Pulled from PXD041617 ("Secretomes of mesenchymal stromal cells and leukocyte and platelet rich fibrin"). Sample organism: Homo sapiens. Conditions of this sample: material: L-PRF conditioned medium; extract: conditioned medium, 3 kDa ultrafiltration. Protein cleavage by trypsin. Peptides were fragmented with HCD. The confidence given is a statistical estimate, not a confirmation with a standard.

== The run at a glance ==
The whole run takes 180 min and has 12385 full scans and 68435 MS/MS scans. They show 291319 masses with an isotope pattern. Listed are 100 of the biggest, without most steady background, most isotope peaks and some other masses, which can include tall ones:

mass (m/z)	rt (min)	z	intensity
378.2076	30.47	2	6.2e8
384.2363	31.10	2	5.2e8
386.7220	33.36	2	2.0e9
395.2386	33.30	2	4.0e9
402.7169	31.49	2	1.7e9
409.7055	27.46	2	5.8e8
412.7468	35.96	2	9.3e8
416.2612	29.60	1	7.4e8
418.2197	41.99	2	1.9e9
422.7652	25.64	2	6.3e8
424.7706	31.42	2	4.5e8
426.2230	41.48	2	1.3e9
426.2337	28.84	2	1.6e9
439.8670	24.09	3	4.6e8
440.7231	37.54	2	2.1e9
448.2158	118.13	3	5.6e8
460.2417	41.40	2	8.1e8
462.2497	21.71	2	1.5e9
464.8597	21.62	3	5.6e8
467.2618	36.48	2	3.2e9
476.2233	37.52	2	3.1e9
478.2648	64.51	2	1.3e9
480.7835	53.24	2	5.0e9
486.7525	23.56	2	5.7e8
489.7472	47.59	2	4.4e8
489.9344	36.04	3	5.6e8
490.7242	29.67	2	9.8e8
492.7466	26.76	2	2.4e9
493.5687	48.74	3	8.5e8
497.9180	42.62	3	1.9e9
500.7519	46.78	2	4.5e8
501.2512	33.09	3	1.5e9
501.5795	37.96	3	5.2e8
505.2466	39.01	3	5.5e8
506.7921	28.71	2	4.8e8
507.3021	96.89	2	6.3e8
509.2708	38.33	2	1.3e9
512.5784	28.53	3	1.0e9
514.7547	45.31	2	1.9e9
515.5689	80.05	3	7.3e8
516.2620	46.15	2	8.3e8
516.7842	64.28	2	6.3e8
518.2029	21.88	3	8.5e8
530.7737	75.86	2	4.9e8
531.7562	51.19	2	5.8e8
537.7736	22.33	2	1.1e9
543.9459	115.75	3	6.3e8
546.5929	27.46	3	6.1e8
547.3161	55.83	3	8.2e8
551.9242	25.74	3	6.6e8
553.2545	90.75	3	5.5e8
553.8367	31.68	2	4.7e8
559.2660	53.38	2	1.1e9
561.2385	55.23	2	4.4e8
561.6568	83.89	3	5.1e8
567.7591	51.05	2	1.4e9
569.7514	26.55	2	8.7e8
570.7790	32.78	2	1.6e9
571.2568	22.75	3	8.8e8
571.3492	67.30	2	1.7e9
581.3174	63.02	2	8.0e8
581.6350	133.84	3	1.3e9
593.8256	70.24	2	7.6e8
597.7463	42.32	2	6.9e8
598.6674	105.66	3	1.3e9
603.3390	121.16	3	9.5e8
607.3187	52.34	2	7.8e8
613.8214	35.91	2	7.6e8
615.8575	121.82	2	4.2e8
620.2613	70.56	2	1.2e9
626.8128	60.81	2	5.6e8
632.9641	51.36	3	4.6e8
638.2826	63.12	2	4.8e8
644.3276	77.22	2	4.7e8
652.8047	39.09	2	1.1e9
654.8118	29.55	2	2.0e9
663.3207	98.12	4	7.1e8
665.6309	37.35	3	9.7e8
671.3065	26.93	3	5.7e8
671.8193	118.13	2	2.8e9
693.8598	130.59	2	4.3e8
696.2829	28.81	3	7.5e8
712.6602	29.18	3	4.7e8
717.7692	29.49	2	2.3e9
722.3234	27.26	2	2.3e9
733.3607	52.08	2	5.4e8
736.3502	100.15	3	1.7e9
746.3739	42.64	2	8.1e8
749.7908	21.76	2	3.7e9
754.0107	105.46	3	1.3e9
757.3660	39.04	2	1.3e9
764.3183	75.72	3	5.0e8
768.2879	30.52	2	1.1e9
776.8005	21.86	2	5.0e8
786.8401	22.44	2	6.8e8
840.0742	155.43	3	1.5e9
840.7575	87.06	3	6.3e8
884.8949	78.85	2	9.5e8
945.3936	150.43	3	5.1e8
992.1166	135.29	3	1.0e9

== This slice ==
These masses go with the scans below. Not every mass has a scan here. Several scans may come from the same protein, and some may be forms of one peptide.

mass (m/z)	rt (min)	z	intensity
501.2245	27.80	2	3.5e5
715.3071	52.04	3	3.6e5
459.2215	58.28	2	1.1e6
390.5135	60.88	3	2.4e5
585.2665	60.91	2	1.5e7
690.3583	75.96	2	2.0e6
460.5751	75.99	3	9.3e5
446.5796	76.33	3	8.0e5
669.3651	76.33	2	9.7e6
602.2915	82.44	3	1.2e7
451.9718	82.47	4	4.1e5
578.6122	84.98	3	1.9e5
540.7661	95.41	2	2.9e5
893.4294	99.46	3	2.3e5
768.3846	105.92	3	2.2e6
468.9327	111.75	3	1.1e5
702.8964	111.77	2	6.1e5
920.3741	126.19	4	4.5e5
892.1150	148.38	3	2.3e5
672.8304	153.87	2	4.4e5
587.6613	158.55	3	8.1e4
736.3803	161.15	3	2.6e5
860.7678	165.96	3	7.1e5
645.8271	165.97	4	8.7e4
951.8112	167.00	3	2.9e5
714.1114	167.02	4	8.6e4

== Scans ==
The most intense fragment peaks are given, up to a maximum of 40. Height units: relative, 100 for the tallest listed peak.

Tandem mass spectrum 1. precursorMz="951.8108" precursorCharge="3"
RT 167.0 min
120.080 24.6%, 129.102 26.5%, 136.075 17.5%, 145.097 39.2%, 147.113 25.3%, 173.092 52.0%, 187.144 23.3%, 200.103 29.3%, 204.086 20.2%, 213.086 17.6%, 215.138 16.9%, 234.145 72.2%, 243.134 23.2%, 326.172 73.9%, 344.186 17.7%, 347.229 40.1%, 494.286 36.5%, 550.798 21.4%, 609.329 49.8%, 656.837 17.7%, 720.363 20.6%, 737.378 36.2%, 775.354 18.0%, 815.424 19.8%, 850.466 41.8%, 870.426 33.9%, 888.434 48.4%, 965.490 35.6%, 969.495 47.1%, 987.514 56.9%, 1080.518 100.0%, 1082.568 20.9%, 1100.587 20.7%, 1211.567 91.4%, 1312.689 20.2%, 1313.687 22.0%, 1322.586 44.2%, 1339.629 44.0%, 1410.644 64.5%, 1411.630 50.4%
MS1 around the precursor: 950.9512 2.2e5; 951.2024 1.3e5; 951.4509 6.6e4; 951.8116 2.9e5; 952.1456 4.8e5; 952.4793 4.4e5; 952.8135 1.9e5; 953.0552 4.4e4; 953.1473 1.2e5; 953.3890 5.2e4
Potential peptides:
* TATSANTQLVLETLAQMDDLQDFLSK | very high
Source protein: Inter-alpha-trypsin inhibitor heavy chain H2 (ITIH2, P19823)
Ion assignments: immonium F = 120.080, y1-H2O = 129.102, a2 = 145.097, y1 = 147.113, b2 = 173.092, int TL-CO = 187.144, int AQ = 200.103, int TL = 215.138, y2 = 234.145, int LE = 243.134, y3 = 347.229, y5 = 609.329, y6-NH3 = 720.363, y6 = 737.378, b8 = 775.354, y7 = 850.466, b9-H2O = 870.426, b9 = 888.434, y8 = 965.490, b10-H2O = 969.495, b10 = 987.514, y9 = 1080.518, b11-H2O = 1082.568, b11 = 1100.587, y10 = 1211.567, b13-H2O = 1312.689, b13-H2O iso1 = 1313.687, y11-NH3 = 1322.586, y11 = 1339.629, y12 = 1410.644

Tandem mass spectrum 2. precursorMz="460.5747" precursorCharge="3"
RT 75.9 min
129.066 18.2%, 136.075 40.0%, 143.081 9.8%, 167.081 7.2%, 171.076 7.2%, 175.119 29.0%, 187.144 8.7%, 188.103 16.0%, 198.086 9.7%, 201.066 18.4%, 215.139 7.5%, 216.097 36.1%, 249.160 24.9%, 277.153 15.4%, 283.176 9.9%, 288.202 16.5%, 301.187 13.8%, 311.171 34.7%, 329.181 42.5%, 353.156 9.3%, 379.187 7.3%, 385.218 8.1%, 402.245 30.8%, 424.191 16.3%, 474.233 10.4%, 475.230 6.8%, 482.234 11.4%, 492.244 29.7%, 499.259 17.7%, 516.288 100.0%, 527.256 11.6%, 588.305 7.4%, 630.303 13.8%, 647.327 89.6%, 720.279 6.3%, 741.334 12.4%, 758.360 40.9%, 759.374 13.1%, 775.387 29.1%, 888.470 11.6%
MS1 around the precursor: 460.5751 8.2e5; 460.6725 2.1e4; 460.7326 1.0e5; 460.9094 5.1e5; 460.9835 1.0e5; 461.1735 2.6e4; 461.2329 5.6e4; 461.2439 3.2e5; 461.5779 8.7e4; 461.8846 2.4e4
Potential peptides:
* NTLYLQMNNLR | very high
Source protein: Probable non-functional immunoglobulin heavy variable 3-38 (IGHV3-38, A0A0C4DH36)
Ion assignments: immonium Y = 136.075, y1 = 175.119, int TL-CO = 187.144, a2 = 188.103, b2-H2O = 198.086, int TL = 215.139, b2 = 216.097, int LY-CO = 249.160, int LY = 277.153, y2 = 288.202, a3 = 301.187, b3-H2O = 311.171, b3 = 329.181, y3-NH3 = 385.218, y3 = 402.245, b4-H2O = 474.233, b4 = 492.244, y4-NH3 = 499.259, y4 = 516.288, b5-NH3 = 588.305, y5-NH3 = 630.303, y5 = 647.327, y6-NH3 = 758.360, y6 = 775.387, y7 = 888.470

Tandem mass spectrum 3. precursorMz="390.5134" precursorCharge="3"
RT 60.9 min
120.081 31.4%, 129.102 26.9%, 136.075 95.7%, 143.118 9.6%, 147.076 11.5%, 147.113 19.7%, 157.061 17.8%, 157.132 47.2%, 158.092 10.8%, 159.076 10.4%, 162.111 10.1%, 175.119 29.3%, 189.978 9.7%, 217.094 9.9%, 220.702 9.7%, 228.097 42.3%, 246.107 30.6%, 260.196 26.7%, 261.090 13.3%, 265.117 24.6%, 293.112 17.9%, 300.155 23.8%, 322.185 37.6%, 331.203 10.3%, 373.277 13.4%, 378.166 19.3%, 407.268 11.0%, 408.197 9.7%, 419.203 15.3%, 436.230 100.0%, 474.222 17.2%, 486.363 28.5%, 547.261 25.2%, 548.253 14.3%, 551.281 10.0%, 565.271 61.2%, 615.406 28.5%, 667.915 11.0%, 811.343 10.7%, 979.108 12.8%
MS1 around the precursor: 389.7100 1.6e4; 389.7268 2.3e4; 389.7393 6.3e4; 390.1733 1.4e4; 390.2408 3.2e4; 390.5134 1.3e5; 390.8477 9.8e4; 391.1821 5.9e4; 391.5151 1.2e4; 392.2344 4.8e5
Potential peptides:
* SSALDMENFR | very high
Source protein: Inter-alpha-trypsin inhibitor heavy chain H2 (ITIH2, P19823)
Ion assignments: immonium F = 120.081, a2 = 147.076, b2-H2O = 157.061, y1-NH3 = 158.092, int SA = 159.076, y1 = 175.119, b3-H2O = 228.097, b3 = 246.107, int ME = 261.090, int ALD = 300.155, y2 = 322.185, y3-NH3 = 419.203, y3 = 436.230, b5 = 474.222, y4-H2O = 547.261, y4-NH3 = 548.253, y4 = 565.271, y6 = 811.343

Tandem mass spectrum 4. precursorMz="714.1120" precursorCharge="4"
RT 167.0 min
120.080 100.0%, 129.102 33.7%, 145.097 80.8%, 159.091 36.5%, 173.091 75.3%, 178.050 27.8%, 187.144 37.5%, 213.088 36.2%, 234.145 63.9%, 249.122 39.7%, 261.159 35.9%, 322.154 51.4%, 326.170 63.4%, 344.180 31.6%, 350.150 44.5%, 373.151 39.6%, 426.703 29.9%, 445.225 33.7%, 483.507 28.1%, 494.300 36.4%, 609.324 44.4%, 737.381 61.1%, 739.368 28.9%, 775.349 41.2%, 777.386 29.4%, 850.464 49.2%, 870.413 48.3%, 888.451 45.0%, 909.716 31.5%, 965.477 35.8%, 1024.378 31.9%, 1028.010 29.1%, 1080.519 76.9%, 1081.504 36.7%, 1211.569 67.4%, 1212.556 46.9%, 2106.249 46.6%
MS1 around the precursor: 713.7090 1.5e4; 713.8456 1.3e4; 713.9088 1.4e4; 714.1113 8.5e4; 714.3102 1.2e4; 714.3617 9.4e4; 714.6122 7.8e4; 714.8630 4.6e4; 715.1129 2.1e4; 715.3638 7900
The same neutral mass as scan 1, at another charge and at about the same time. The peaks in common include scan 1's b9, y2, y5, y6, y7, y8, y9 and y10.
Potential peptides:
* TATSANTQLVLETLAQMDDLQDFLSK | high
Source protein: Inter-alpha-trypsin inhibitor heavy chain H2 (ITIH2, P19823)
Ion assignments: immonium F = 120.080, y1-H2O = 129.102, a2 = 145.097, b2 = 173.091, y2 = 234.145, int FL = 261.159, int LET-H2O = 326.170, int LET = 344.180, y4 = 494.300, y5 = 609.324, y6 = 737.381, b8 = 775.349, y7 = 850.464, b9 = 888.451, y8 = 965.477, y9 = 1080.519, y10 = 1211.569

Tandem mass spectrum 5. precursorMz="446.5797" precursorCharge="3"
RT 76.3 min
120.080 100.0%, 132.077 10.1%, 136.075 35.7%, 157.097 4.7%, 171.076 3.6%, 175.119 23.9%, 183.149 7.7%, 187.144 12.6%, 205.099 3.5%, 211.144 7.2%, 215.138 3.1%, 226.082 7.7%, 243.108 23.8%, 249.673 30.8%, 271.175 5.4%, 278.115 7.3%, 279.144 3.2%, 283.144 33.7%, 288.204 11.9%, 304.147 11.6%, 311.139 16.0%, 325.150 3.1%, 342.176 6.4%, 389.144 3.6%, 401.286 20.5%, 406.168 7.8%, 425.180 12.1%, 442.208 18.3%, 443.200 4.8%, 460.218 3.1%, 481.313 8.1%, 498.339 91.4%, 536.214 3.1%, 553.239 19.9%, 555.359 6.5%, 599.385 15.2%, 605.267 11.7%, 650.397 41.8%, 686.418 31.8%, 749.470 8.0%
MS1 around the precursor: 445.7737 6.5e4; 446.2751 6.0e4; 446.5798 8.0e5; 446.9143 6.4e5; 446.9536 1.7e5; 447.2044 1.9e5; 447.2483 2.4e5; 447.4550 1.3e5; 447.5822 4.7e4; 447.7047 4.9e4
Potential peptides:
* FYNQVSTPLLR | very high
Source protein: Inter-alpha-trypsin inhibitor heavy chain H2 (ITIH2, P19823)
Ion assignments: immonium F = 120.080, immonium Y = 136.075, y1 = 175.119, int PL-CO = 183.149, int PL = 211.144, int NQ = 243.108, y4(2+) = 249.673, y2-NH3 = 271.175, int YN = 278.115, a2 = 283.144, y2 = 288.204, b2 = 311.139, int NQV = 342.176, y3 = 401.286, int YNQ = 406.168, b3 = 425.180, y4-NH3 = 481.313, y4 = 498.339, b4-NH3 = 536.214, b4 = 553.239, y5 = 599.385, y6 = 686.418

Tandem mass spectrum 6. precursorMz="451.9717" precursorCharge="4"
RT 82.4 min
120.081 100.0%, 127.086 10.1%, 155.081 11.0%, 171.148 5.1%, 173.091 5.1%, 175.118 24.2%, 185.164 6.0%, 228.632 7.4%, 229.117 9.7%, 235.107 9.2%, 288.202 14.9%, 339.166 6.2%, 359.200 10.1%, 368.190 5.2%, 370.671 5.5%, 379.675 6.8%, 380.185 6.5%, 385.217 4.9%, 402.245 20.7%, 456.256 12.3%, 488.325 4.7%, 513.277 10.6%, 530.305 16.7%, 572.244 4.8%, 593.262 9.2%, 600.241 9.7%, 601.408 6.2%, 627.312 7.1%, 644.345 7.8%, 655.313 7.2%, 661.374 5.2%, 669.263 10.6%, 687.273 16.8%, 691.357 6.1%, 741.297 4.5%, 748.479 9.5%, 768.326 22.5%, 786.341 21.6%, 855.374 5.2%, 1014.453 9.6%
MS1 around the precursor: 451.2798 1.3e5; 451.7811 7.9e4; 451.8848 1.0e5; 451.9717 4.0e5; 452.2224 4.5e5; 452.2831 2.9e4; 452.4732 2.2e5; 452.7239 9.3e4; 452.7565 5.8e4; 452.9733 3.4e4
Potential peptides:
* AEDHFSVIDFNQNIR | very high
Source protein: Inter-alpha-trypsin inhibitor heavy chain H2 (ITIH2, P19823)
Ion assignments: immonium F = 120.081, a2 = 173.091, y1 = 175.118, int ID = 229.117, int FS = 235.107, y2 = 288.202, y3-NH3 = 385.217, y3 = 402.245, y4-NH3 = 513.277, y4 = 530.305, a5 = 572.244, b5 = 600.241, y5 = 644.345, b6-H2O = 669.263, b6 = 687.273, b7-H2O = 768.326, b7 = 786.341, b9 = 1014.453

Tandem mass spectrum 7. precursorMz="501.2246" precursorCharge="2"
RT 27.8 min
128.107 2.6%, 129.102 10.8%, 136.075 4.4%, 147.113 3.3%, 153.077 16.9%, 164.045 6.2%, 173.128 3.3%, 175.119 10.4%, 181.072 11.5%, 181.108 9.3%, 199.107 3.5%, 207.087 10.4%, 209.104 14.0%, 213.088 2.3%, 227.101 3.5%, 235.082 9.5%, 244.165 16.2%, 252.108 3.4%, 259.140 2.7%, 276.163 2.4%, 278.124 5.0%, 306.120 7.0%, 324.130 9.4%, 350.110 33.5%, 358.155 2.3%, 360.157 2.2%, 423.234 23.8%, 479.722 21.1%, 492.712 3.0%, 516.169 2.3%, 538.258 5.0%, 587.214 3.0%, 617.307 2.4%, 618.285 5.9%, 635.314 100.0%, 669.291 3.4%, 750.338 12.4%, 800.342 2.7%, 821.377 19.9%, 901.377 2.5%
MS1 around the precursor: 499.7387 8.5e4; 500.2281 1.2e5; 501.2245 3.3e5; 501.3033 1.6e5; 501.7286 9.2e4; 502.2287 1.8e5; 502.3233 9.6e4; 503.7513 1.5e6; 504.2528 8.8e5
Potential peptides:
* [Carbamyl]-HADPDFTR | high
Source protein: Inter-alpha-trypsin inhibitor heavy chain H2 (ITIH2, P19823)
Ion assignments: a1 = 153.077, y1 = 175.119, b1 = 181.072, int DP = 213.088, b2 = 252.108, y2-NH3 = 259.140, y2 = 276.163, int PDF = 360.157, y3 = 423.234, p-NH3(2+) = 492.712, y4 = 538.258, y5-H2O = 617.307, y5-NH3 = 618.285, y5 = 635.314, y6 = 750.338, y7 = 821.377

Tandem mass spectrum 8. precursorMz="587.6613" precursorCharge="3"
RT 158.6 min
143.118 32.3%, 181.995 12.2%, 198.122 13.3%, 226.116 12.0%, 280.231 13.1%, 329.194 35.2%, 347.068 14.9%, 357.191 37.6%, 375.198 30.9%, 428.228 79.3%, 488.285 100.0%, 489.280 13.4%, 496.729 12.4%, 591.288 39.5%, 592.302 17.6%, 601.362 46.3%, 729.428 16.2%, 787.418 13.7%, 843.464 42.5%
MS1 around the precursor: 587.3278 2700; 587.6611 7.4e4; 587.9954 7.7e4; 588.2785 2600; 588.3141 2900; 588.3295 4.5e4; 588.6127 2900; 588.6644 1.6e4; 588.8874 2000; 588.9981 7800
Potential peptides:
* [Carbamidomethyl]-LWAYLTINQLLAER | moderate
Source protein: Inter-alpha-trypsin inhibitor heavy chain H2 (ITIH2, P19823), if the peptide is right
Ion assignments: a1 = 143.118, a2 = 329.194, b2 = 357.191, y3 = 375.198, b3 = 428.228, y4 = 488.285, b4 = 591.288, y5 = 601.362, y6 = 729.428, b6-H2O = 787.418, y7 = 843.464

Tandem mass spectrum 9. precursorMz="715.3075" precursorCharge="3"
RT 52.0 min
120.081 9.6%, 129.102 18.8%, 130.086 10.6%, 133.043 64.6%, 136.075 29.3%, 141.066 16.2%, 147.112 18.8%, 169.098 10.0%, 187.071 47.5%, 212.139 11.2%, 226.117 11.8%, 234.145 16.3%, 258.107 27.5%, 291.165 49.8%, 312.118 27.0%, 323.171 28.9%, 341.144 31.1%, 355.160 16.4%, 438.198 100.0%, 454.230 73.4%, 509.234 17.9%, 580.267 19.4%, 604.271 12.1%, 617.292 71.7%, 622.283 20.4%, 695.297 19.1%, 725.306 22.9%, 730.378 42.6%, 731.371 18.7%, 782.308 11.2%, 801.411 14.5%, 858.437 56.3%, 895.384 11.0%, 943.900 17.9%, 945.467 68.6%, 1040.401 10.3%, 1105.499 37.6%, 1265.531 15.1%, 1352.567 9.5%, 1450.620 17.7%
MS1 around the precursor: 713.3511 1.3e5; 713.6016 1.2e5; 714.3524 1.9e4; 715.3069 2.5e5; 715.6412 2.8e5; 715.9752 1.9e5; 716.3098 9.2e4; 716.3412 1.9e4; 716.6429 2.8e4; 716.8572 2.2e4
Potential peptides:
* ADAPPQDPSC[Carbamidomethyl]C[Carbamidomethyl]SGALYYGSK | very high
Source protein: Inter-alpha-trypsin inhibitor heavy chain H2 (ITIH2, P19823)
Ion assignments: y1-H2O = 129.102, y1-NH3 = 130.086, immonium C(cam) = 133.043, immonium Y = 136.075, y1 = 147.112, int AP = 169.098, b2 = 187.071, int PQ = 226.117, y2 = 234.145, b3 = 258.107, y3 = 291.165, int PPQ = 323.171, int PQD = 341.144, b4 = 355.160, int PPQD = 438.198, y4 = 454.230, b6 = 580.267, y5 = 617.292, int PPQDPS = 622.283, b7 = 695.297, y13(2+) = 725.306, y6 = 730.378, y7 = 801.411, y8 = 858.437, y16(2+) = 895.384, y17(2+) = 943.900, y9 = 945.467, y10 = 1105.499, y11 = 1265.531, y12 = 1352.567

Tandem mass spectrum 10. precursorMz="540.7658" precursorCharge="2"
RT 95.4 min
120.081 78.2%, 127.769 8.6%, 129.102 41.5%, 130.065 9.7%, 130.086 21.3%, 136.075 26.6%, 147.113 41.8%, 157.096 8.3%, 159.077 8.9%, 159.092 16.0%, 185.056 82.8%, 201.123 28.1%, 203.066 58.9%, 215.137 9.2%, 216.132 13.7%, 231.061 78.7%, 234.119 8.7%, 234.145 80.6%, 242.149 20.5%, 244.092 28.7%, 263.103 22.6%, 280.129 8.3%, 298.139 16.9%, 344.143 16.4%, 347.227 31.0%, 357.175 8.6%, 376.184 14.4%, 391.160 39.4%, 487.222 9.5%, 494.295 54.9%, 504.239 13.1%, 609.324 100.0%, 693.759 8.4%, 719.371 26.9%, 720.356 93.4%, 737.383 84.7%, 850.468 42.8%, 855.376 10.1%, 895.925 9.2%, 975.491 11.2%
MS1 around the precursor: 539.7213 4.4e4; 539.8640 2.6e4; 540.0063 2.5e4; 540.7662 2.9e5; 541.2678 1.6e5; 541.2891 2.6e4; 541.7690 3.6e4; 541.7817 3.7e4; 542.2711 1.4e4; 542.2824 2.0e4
Against scan 1, this peptide measures about 1772.89 Da lighter. Recurring here: that scan's y1, y2, y3, y5, y6 and y7.
Potential peptides:
* DDLQDFLSK | very high
Source protein: Inter-alpha-trypsin inhibitor heavy chain H2 (ITIH2, P19823)
Ion assignments: immonium F = 120.081, y1-H2O = 129.102, y1-NH3 = 130.086, y1 = 147.113, int LS = 201.123, a2 = 203.066, y2-H2O = 216.132, b2 = 231.061, y2 = 234.145, int LQ = 242.149, int QD = 244.092, int DF = 263.103, b3 = 344.143, y3 = 347.227, int DLQ = 357.175, int DFL = 376.184, int QDF = 391.160, y4 = 494.295, y5 = 609.324, y6-H2O = 719.371, y6-NH3 = 720.356, y6 = 737.383, y7 = 850.468

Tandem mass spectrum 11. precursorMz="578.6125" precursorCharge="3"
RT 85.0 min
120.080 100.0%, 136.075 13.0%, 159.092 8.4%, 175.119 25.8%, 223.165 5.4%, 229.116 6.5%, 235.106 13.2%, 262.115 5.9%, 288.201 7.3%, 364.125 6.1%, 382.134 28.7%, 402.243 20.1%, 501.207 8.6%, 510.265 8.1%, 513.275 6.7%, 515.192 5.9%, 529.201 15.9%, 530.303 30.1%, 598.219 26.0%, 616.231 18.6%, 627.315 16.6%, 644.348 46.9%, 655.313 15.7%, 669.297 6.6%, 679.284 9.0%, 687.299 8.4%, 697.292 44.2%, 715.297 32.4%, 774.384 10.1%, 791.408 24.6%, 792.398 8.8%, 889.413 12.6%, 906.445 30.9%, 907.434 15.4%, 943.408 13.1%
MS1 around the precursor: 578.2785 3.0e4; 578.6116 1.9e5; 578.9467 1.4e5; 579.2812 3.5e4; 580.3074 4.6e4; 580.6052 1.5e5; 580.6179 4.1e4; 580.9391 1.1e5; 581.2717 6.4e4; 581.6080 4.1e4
Against scan 6, this peptide measures about 71.04 Da lighter. Recurring here: scan 6's y1, y2, y3, y4 and y5. Shifted by that mass: scan 6's b5 to 529.201 (b4 here), b6 to 616.231 (b5 here), b7 to 715.297 (b6 here), b9 to 943.408 (b8 here).
Potential peptides:
* EDHFSVIDFNQNIR | very high
Source protein: Inter-alpha-trypsin inhibitor heavy chain H2 (ITIH2, P19823)
Ion assignments: immonium F = 120.080, y1 = 175.119, int ID = 229.116, int FS = 235.106, int FN = 262.115, y2 = 288.201, b3-H2O = 364.125, b3 = 382.134, y3 = 402.243, a4 = 501.207, y8(2+) = 510.265, y4-NH3 = 513.275, b4 = 529.201, y4 = 530.303, b5-H2O = 598.219, b5 = 616.231, y5-NH3 = 627.315, y5 = 644.348, b6-H2O = 697.292, b6 = 715.297, y6-NH3 = 774.384, y6 = 791.408, y7-NH3 = 889.413, y7 = 906.445, b8 = 943.408

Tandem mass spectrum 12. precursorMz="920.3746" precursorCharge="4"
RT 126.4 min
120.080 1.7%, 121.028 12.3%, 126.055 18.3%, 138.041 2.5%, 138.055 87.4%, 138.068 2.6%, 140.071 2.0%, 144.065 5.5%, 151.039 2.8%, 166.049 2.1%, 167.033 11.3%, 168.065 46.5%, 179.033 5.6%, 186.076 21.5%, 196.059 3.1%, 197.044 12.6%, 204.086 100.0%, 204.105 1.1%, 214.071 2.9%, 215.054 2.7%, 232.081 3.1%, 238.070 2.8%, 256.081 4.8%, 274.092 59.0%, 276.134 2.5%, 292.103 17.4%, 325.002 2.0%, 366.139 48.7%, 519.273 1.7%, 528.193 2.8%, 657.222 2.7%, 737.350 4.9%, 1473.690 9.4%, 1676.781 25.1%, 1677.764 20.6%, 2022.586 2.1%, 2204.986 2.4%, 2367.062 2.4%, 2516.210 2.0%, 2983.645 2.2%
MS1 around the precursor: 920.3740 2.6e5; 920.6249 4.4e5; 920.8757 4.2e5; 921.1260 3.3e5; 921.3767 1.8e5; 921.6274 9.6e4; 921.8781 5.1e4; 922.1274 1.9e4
Potential peptides:
* GAFISN[Glycan:HexNAc4Hex5NeuAc2]FSMTVDGK | high
Source protein: Inter-alpha-trypsin inhibitor heavy chain H2 (ITIH2, P19823)
Ion assignments: immonium F = 120.080, ox HexNAc fragment = 138.055, ox HexNAc fragment = 144.065, ox HexNAc-2H2O = 168.065, ox HexNAc-H2O = 186.076, ox HexNAc = 204.086, ox NeuAc-H2O = 274.092, b3 = 276.134, ox NeuAc = 292.103, ox HexHexNAc = 366.139, y5 = 519.273, ox Hex2HexNAc = 528.193, b7 = 737.350, Y0 = 1473.690, Y1 = 1676.781

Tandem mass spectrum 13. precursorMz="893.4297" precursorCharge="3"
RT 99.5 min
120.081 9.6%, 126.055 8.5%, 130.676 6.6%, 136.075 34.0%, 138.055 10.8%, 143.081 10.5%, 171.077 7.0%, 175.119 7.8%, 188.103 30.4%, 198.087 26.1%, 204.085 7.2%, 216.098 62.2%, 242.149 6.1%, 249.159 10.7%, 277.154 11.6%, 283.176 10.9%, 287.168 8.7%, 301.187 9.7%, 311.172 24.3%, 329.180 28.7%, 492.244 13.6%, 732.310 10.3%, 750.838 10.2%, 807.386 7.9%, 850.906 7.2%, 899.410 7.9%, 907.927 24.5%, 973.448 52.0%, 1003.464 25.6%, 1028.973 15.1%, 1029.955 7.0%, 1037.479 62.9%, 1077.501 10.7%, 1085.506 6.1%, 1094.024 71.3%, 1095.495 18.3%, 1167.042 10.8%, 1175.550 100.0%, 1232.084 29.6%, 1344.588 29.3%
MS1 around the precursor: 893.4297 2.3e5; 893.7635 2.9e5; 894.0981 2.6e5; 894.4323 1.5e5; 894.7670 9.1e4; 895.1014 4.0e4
Potential peptides:
* NTLYLQMNNLRAE[Carbamidomethyl]GTAVYYC[Carbamidomethyl]AR | very low
Source protein: Probable non-functional immunoglobulin heavy variable 3-38 (IGHV3-38, A0A0C4DH36), if the peptide is right
Ion assignments: immonium Y = 136.075, y1 = 175.119, a2 = 188.103, b2-H2O = 198.087, b2 = 216.098, int LQ = 242.149, int LY-CO = 249.159, int LY = 277.154, a3 = 301.187, b3-H2O = 311.172, b3 = 329.180, b4 = 492.244, y5 = 732.310, y14(2+) = 850.906, y15-NH3(2+) = 899.410, y15(2+) = 907.927, y16(2+) = 973.448, y8 = 1003.464, y17-NH3(2+) = 1028.973, y17(2+) = 1037.479, y18-NH3(2+) = 1085.506, y18(2+) = 1094.024, y19-NH3(2+) = 1167.042, y19(2+) = 1175.550, y20(2+) = 1232.084

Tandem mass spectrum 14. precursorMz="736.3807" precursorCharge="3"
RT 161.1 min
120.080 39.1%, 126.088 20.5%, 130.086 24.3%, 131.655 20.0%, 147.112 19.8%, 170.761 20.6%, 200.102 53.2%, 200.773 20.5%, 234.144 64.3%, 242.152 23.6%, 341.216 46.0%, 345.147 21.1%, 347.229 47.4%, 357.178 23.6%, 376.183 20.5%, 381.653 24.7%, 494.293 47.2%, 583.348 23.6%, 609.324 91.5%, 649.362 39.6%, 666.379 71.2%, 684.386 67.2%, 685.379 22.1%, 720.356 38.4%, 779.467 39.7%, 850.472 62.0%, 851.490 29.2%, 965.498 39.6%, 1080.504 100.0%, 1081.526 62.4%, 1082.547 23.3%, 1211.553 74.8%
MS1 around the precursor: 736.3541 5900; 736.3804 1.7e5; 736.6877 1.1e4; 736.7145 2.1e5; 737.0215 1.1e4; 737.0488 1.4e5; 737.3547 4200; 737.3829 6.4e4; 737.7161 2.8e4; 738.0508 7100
Compared with scan 1, the neutral mass is about 646.29 Da lighter. The peaks in common include that scan's y1, y2, y3, y5, y7, y8, y9 and y10. Shifted by that mass: that scan's b10 to 341.216 (b3 here).
Potential peptides:
* QLVLETLAQMDDLQDFLSK | very high
Source protein: Inter-alpha-trypsin inhibitor heavy chain H2 (ITIH2, P19823)
Ion assignments: immonium F = 120.080, y1-NH3 = 130.086, y1 = 147.112, int AQ = 200.102, y2 = 234.144, b2 = 242.152, b3 = 341.216, y3 = 347.229, int DLQ = 357.178, int DFL = 376.183, y4 = 494.293, b5 = 583.348, y5 = 609.324, b6-H2O = 666.379, b6 = 684.386, y6-NH3 = 720.356, b7-H2O = 779.467, y7 = 850.472, b8-NH3 = 851.490, y8 = 965.498, y9 = 1080.504, y10 = 1211.553

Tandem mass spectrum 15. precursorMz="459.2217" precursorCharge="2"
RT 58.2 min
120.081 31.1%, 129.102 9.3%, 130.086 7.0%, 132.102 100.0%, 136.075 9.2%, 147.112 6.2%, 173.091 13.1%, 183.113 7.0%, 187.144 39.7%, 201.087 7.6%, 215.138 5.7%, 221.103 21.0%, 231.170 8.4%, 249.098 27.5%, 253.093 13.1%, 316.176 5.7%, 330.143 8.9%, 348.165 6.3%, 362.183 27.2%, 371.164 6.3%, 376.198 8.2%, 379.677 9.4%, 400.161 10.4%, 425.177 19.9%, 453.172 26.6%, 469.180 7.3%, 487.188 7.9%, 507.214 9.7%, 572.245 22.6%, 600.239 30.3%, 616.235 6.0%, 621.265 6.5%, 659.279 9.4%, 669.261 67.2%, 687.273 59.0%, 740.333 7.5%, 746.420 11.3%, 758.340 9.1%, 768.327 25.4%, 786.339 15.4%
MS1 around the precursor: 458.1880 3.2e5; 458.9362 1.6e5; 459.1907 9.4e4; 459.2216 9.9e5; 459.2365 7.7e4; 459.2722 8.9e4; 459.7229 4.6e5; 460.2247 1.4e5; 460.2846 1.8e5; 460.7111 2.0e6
Compared with scan 6, the neutral mass is about 887.43 Da lighter. The peaks in common include that scan's b5, b6 and b7.
Potential peptides:
* AEDHFSVI | very high
Source protein: Inter-alpha-trypsin inhibitor heavy chain H2 (ITIH2, P19823)
Ion assignments: immonium F = 120.081, y1 = 132.102, a2 = 173.091, b2 = 201.087, y2 = 231.170, int DH = 253.093, int DHF = 400.161, a4 = 425.177, b4 = 453.172, a5 = 572.245, b5 = 600.239, a6 = 659.279, b6-H2O = 669.261, b6 = 687.273, b7-H2O = 768.327, b7 = 786.339

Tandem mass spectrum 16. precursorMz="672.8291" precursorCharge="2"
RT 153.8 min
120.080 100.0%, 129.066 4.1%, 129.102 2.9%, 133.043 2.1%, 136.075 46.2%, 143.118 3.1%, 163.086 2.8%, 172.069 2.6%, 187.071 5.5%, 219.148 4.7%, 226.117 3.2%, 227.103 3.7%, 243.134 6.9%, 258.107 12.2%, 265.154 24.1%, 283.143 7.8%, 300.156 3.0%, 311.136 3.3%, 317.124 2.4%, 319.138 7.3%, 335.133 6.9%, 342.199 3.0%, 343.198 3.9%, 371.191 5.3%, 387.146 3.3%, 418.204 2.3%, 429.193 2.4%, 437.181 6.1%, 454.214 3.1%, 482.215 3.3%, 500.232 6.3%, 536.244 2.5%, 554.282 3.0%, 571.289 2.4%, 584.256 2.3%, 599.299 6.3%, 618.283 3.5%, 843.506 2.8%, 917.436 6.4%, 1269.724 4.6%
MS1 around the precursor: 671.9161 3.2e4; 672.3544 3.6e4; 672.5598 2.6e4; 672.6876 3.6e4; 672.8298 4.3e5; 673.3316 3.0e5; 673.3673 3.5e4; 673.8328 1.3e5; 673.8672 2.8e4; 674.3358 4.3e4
Potential peptides:
* AGELEVFNGYFV | very high
Source protein: Inter-alpha-trypsin inhibitor heavy chain H2 (ITIH2, P19823)
Ion assignments: immonium F = 120.080, b2 = 129.066, immonium Y = 136.075, int NG = 172.069, int GE = 187.071, int EL = 243.134, b3 = 258.107, y2 = 265.154, int YF-CO = 283.143, int GEL = 300.156, int YF = 311.136, int FNG = 319.138, int NGY = 335.133, int LEV = 342.199, a4 = 343.198, b4 = 371.191, int VFNG = 418.204, int GELE = 429.193, b5 = 500.232, b6 = 599.299, b9 = 917.436

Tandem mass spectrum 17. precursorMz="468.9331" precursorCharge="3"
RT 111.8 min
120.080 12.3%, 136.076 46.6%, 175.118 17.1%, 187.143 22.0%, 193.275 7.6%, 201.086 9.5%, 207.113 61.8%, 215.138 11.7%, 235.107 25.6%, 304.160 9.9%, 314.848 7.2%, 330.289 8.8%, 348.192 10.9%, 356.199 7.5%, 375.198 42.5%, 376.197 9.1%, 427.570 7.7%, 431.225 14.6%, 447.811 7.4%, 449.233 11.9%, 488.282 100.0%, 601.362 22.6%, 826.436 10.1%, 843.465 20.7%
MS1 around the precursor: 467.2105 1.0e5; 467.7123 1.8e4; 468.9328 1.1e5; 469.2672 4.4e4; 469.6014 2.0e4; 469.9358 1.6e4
Potential peptides:
* AYLTINQLLAER | very high
Source protein: Inter-alpha-trypsin inhibitor heavy chain H2 (ITIH2, P19823)
Ion assignments: immonium Y = 136.076, y1 = 175.118, int LT-CO = 187.143, int AE = 201.086, a2 = 207.113, int LT = 215.138, b2 = 235.107, y2 = 304.160, b3 = 348.192, y3 = 375.198, b4-H2O = 431.225, b4 = 449.233, y4 = 488.282, y5 = 601.362, y7-NH3 = 826.436, y7 = 843.465

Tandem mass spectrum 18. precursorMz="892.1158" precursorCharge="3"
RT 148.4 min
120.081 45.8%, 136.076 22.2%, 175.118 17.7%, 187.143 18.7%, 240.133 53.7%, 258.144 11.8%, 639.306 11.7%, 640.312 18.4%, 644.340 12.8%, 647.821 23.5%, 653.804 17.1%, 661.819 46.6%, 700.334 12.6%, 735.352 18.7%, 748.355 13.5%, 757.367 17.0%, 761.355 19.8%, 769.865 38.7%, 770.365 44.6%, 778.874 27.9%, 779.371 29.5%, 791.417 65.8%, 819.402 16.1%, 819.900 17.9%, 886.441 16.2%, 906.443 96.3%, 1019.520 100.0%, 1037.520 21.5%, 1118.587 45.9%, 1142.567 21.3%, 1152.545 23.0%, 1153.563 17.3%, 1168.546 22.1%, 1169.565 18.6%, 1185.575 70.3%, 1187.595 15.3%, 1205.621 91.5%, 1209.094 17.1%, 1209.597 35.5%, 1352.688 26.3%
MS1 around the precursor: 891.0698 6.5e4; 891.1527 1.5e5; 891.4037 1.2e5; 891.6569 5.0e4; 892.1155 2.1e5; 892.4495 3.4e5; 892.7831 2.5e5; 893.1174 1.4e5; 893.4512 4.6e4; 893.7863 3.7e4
Compared with scan 11, the neutral mass is about 940.51 Da heavier. The peaks in common include that scan's y1, y5, y6 and y7.
Potential peptides:
* [Carbamyl]-TILDDLRAEDHFSVIDFNQNIR | high
Source protein: Inter-alpha-trypsin inhibitor heavy chain H2 (ITIH2, P19823)
Ion assignments: immonium F = 120.081, y1 = 175.118, b2-H2O = 240.133, b2 = 258.144, y5 = 644.340, b11(2+) = 661.819, b12(2+) = 735.352, b13-H2O(2+) = 769.865, b13-NH3(2+) = 770.365, b13(2+) = 778.874, b13(2+) iso1 = 779.371, y6 = 791.417, b14-H2O(2+) = 819.402, b14-NH3(2+) = 819.900, p-NH3(3+) = 886.441, y7 = 906.443, y8 = 1019.520, y17(2+) = 1037.520, y9 = 1118.587, y19(2+) = 1152.545, b10-NH3 = 1168.546, b10 = 1185.575, y10-H2O = 1187.595, y10 = 1205.621, y20(2+) = 1209.094, y20(2+) iso1 = 1209.597, y11 = 1352.688

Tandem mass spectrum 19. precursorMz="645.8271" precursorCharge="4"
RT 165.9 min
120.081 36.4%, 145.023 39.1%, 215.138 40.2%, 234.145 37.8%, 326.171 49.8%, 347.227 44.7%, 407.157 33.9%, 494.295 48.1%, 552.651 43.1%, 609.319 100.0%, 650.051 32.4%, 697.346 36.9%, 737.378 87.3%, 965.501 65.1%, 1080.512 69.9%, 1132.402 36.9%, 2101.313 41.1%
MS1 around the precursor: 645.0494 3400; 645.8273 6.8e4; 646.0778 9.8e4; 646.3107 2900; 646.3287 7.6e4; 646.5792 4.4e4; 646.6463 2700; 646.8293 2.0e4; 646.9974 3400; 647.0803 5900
Against scan 1, the neutral mass is about 273.13 Da lighter. The peaks in common include that scan's y2, y3, y5, y6, y8 and y9.
Potential peptides:
* SANTQLVLETLAQMDDLQDFLSK | high
Source protein: Inter-alpha-trypsin inhibitor heavy chain H2 (ITIH2, P19823)
Ion assignments: immonium F = 120.081, int TL = 215.138, y2 = 234.145, y3 = 347.227, y4 = 494.295, y5 = 609.319, b7-NH3 = 697.346, y6 = 737.378, y8 = 965.501, y9 = 1080.512

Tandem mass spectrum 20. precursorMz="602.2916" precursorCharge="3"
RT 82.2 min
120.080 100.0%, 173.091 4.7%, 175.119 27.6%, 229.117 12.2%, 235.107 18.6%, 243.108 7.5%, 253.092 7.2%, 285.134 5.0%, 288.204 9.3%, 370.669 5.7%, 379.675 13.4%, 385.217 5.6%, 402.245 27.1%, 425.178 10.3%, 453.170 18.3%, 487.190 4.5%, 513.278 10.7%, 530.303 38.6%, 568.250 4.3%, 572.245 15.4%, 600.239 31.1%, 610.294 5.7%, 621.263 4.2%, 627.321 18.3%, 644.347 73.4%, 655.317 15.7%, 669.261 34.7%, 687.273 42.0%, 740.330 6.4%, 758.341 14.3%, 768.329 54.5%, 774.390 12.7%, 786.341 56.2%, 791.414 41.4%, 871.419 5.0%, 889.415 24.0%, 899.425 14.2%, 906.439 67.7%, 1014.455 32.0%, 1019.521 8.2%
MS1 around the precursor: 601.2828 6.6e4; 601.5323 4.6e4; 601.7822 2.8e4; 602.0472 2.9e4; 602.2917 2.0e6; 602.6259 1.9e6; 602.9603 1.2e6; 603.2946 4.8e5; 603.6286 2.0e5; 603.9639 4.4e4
The same neutral mass as scan 6, at another charge and at about the same time. Shared peaks include scan 6's b6, b7, b9, y1, y2, y3, y4 and y5.
Potential peptides:
* AEDHFSVIDFNQNIR | very high
Source protein: Inter-alpha-trypsin inhibitor heavy chain H2 (ITIH2, P19823)
Ion assignments: immonium F = 120.080, a2 = 173.091, y1 = 175.119, int ID = 229.117, int FS = 235.107, int NQ = 243.108, int DH = 253.092, int HF = 285.134, y2 = 288.204, y3-NH3 = 385.217, y3 = 402.245, a4 = 425.178, b4 = 453.170, int DHFS = 487.190, y4-NH3 = 513.278, y4 = 530.303, a5 = 572.245, b5 = 600.239, y5-NH3 = 627.321, y5 = 644.347, b6-H2O = 669.261, b6 = 687.273, a7 = 758.341, b7-H2O = 768.329, y6-NH3 = 774.390, b7 = 786.341, y6 = 791.414, y7-NH3 = 889.415, b8 = 899.425, y7 = 906.439, b9 = 1014.455, y8 = 1019.521

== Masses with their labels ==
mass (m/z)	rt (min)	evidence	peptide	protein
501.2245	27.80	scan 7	[Carbamyl]-HADPDFTR	ITIH2
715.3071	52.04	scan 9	ADAPPQDPSC[Carbamidomethyl]C[Carbamidomethyl]SGALYYGSK	ITIH2
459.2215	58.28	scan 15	AEDHFSVI	ITIH2
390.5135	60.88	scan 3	SSALDMENFR	ITIH2
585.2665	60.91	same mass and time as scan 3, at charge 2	SSALDMENFR	ITIH2
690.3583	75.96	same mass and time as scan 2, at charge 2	NTLYLQMNNLR	IGHV3-38
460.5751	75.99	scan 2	NTLYLQMNNLR	IGHV3-38
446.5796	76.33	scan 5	FYNQVSTPLLR	ITIH2
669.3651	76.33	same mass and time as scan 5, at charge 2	FYNQVSTPLLR	ITIH2
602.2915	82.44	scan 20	AEDHFSVIDFNQNIR	ITIH2
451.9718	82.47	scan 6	AEDHFSVIDFNQNIR	ITIH2
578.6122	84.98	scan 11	EDHFSVIDFNQNIR	ITIH2
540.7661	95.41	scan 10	DDLQDFLSK	ITIH2
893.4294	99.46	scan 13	NTLYLQMNNLRAE[Carbamidomethyl]GTAVYYC[Carbamidomethyl]AR (only a guess)	IGHV3-38, if the peptide is right
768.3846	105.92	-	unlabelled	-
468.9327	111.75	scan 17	AYLTINQLLAER	ITIH2
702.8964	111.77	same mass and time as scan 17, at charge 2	AYLTINQLLAER	ITIH2
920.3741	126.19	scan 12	GAFISN[Glycan:HexNAc4Hex5NeuAc2]FSMTVDGK	ITIH2
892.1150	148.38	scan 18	[Carbamyl]-TILDDLRAEDHFSVIDFNQNIR	ITIH2
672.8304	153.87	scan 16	AGELEVFNGYFV	ITIH2
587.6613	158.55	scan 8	[Carbamidomethyl]-LWAYLTINQLLAER (uncertain)	ITIH2, if the peptide is right
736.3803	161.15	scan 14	QLVLETLAQMDDLQDFLSK	ITIH2
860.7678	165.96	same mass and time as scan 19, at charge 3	SANTQLVLETLAQMDDLQDFLSK	ITIH2
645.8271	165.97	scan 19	SANTQLVLETLAQMDDLQDFLSK	ITIH2
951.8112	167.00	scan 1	TATSANTQLVLETLAQMDDLQDFLSK	ITIH2
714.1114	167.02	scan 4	TATSANTQLVLETLAQMDDLQDFLSK	ITIH2

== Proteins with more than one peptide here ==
- Scans 1, 3, 4, 5, 6, 7, 9, 10, 11, 12, 14, 15, 16, 17, 18, 19 and 20: 15 peptides of Inter-alpha-trypsin inhibitor heavy chain H2 (ITIH2, P19823). These scans cover residues 113-126, 157-166, 285-296, 335-356, 489-499, 546-571, 574-581, 585-596 and 641-660 of its 946 residues. Scan 8 may belong here too.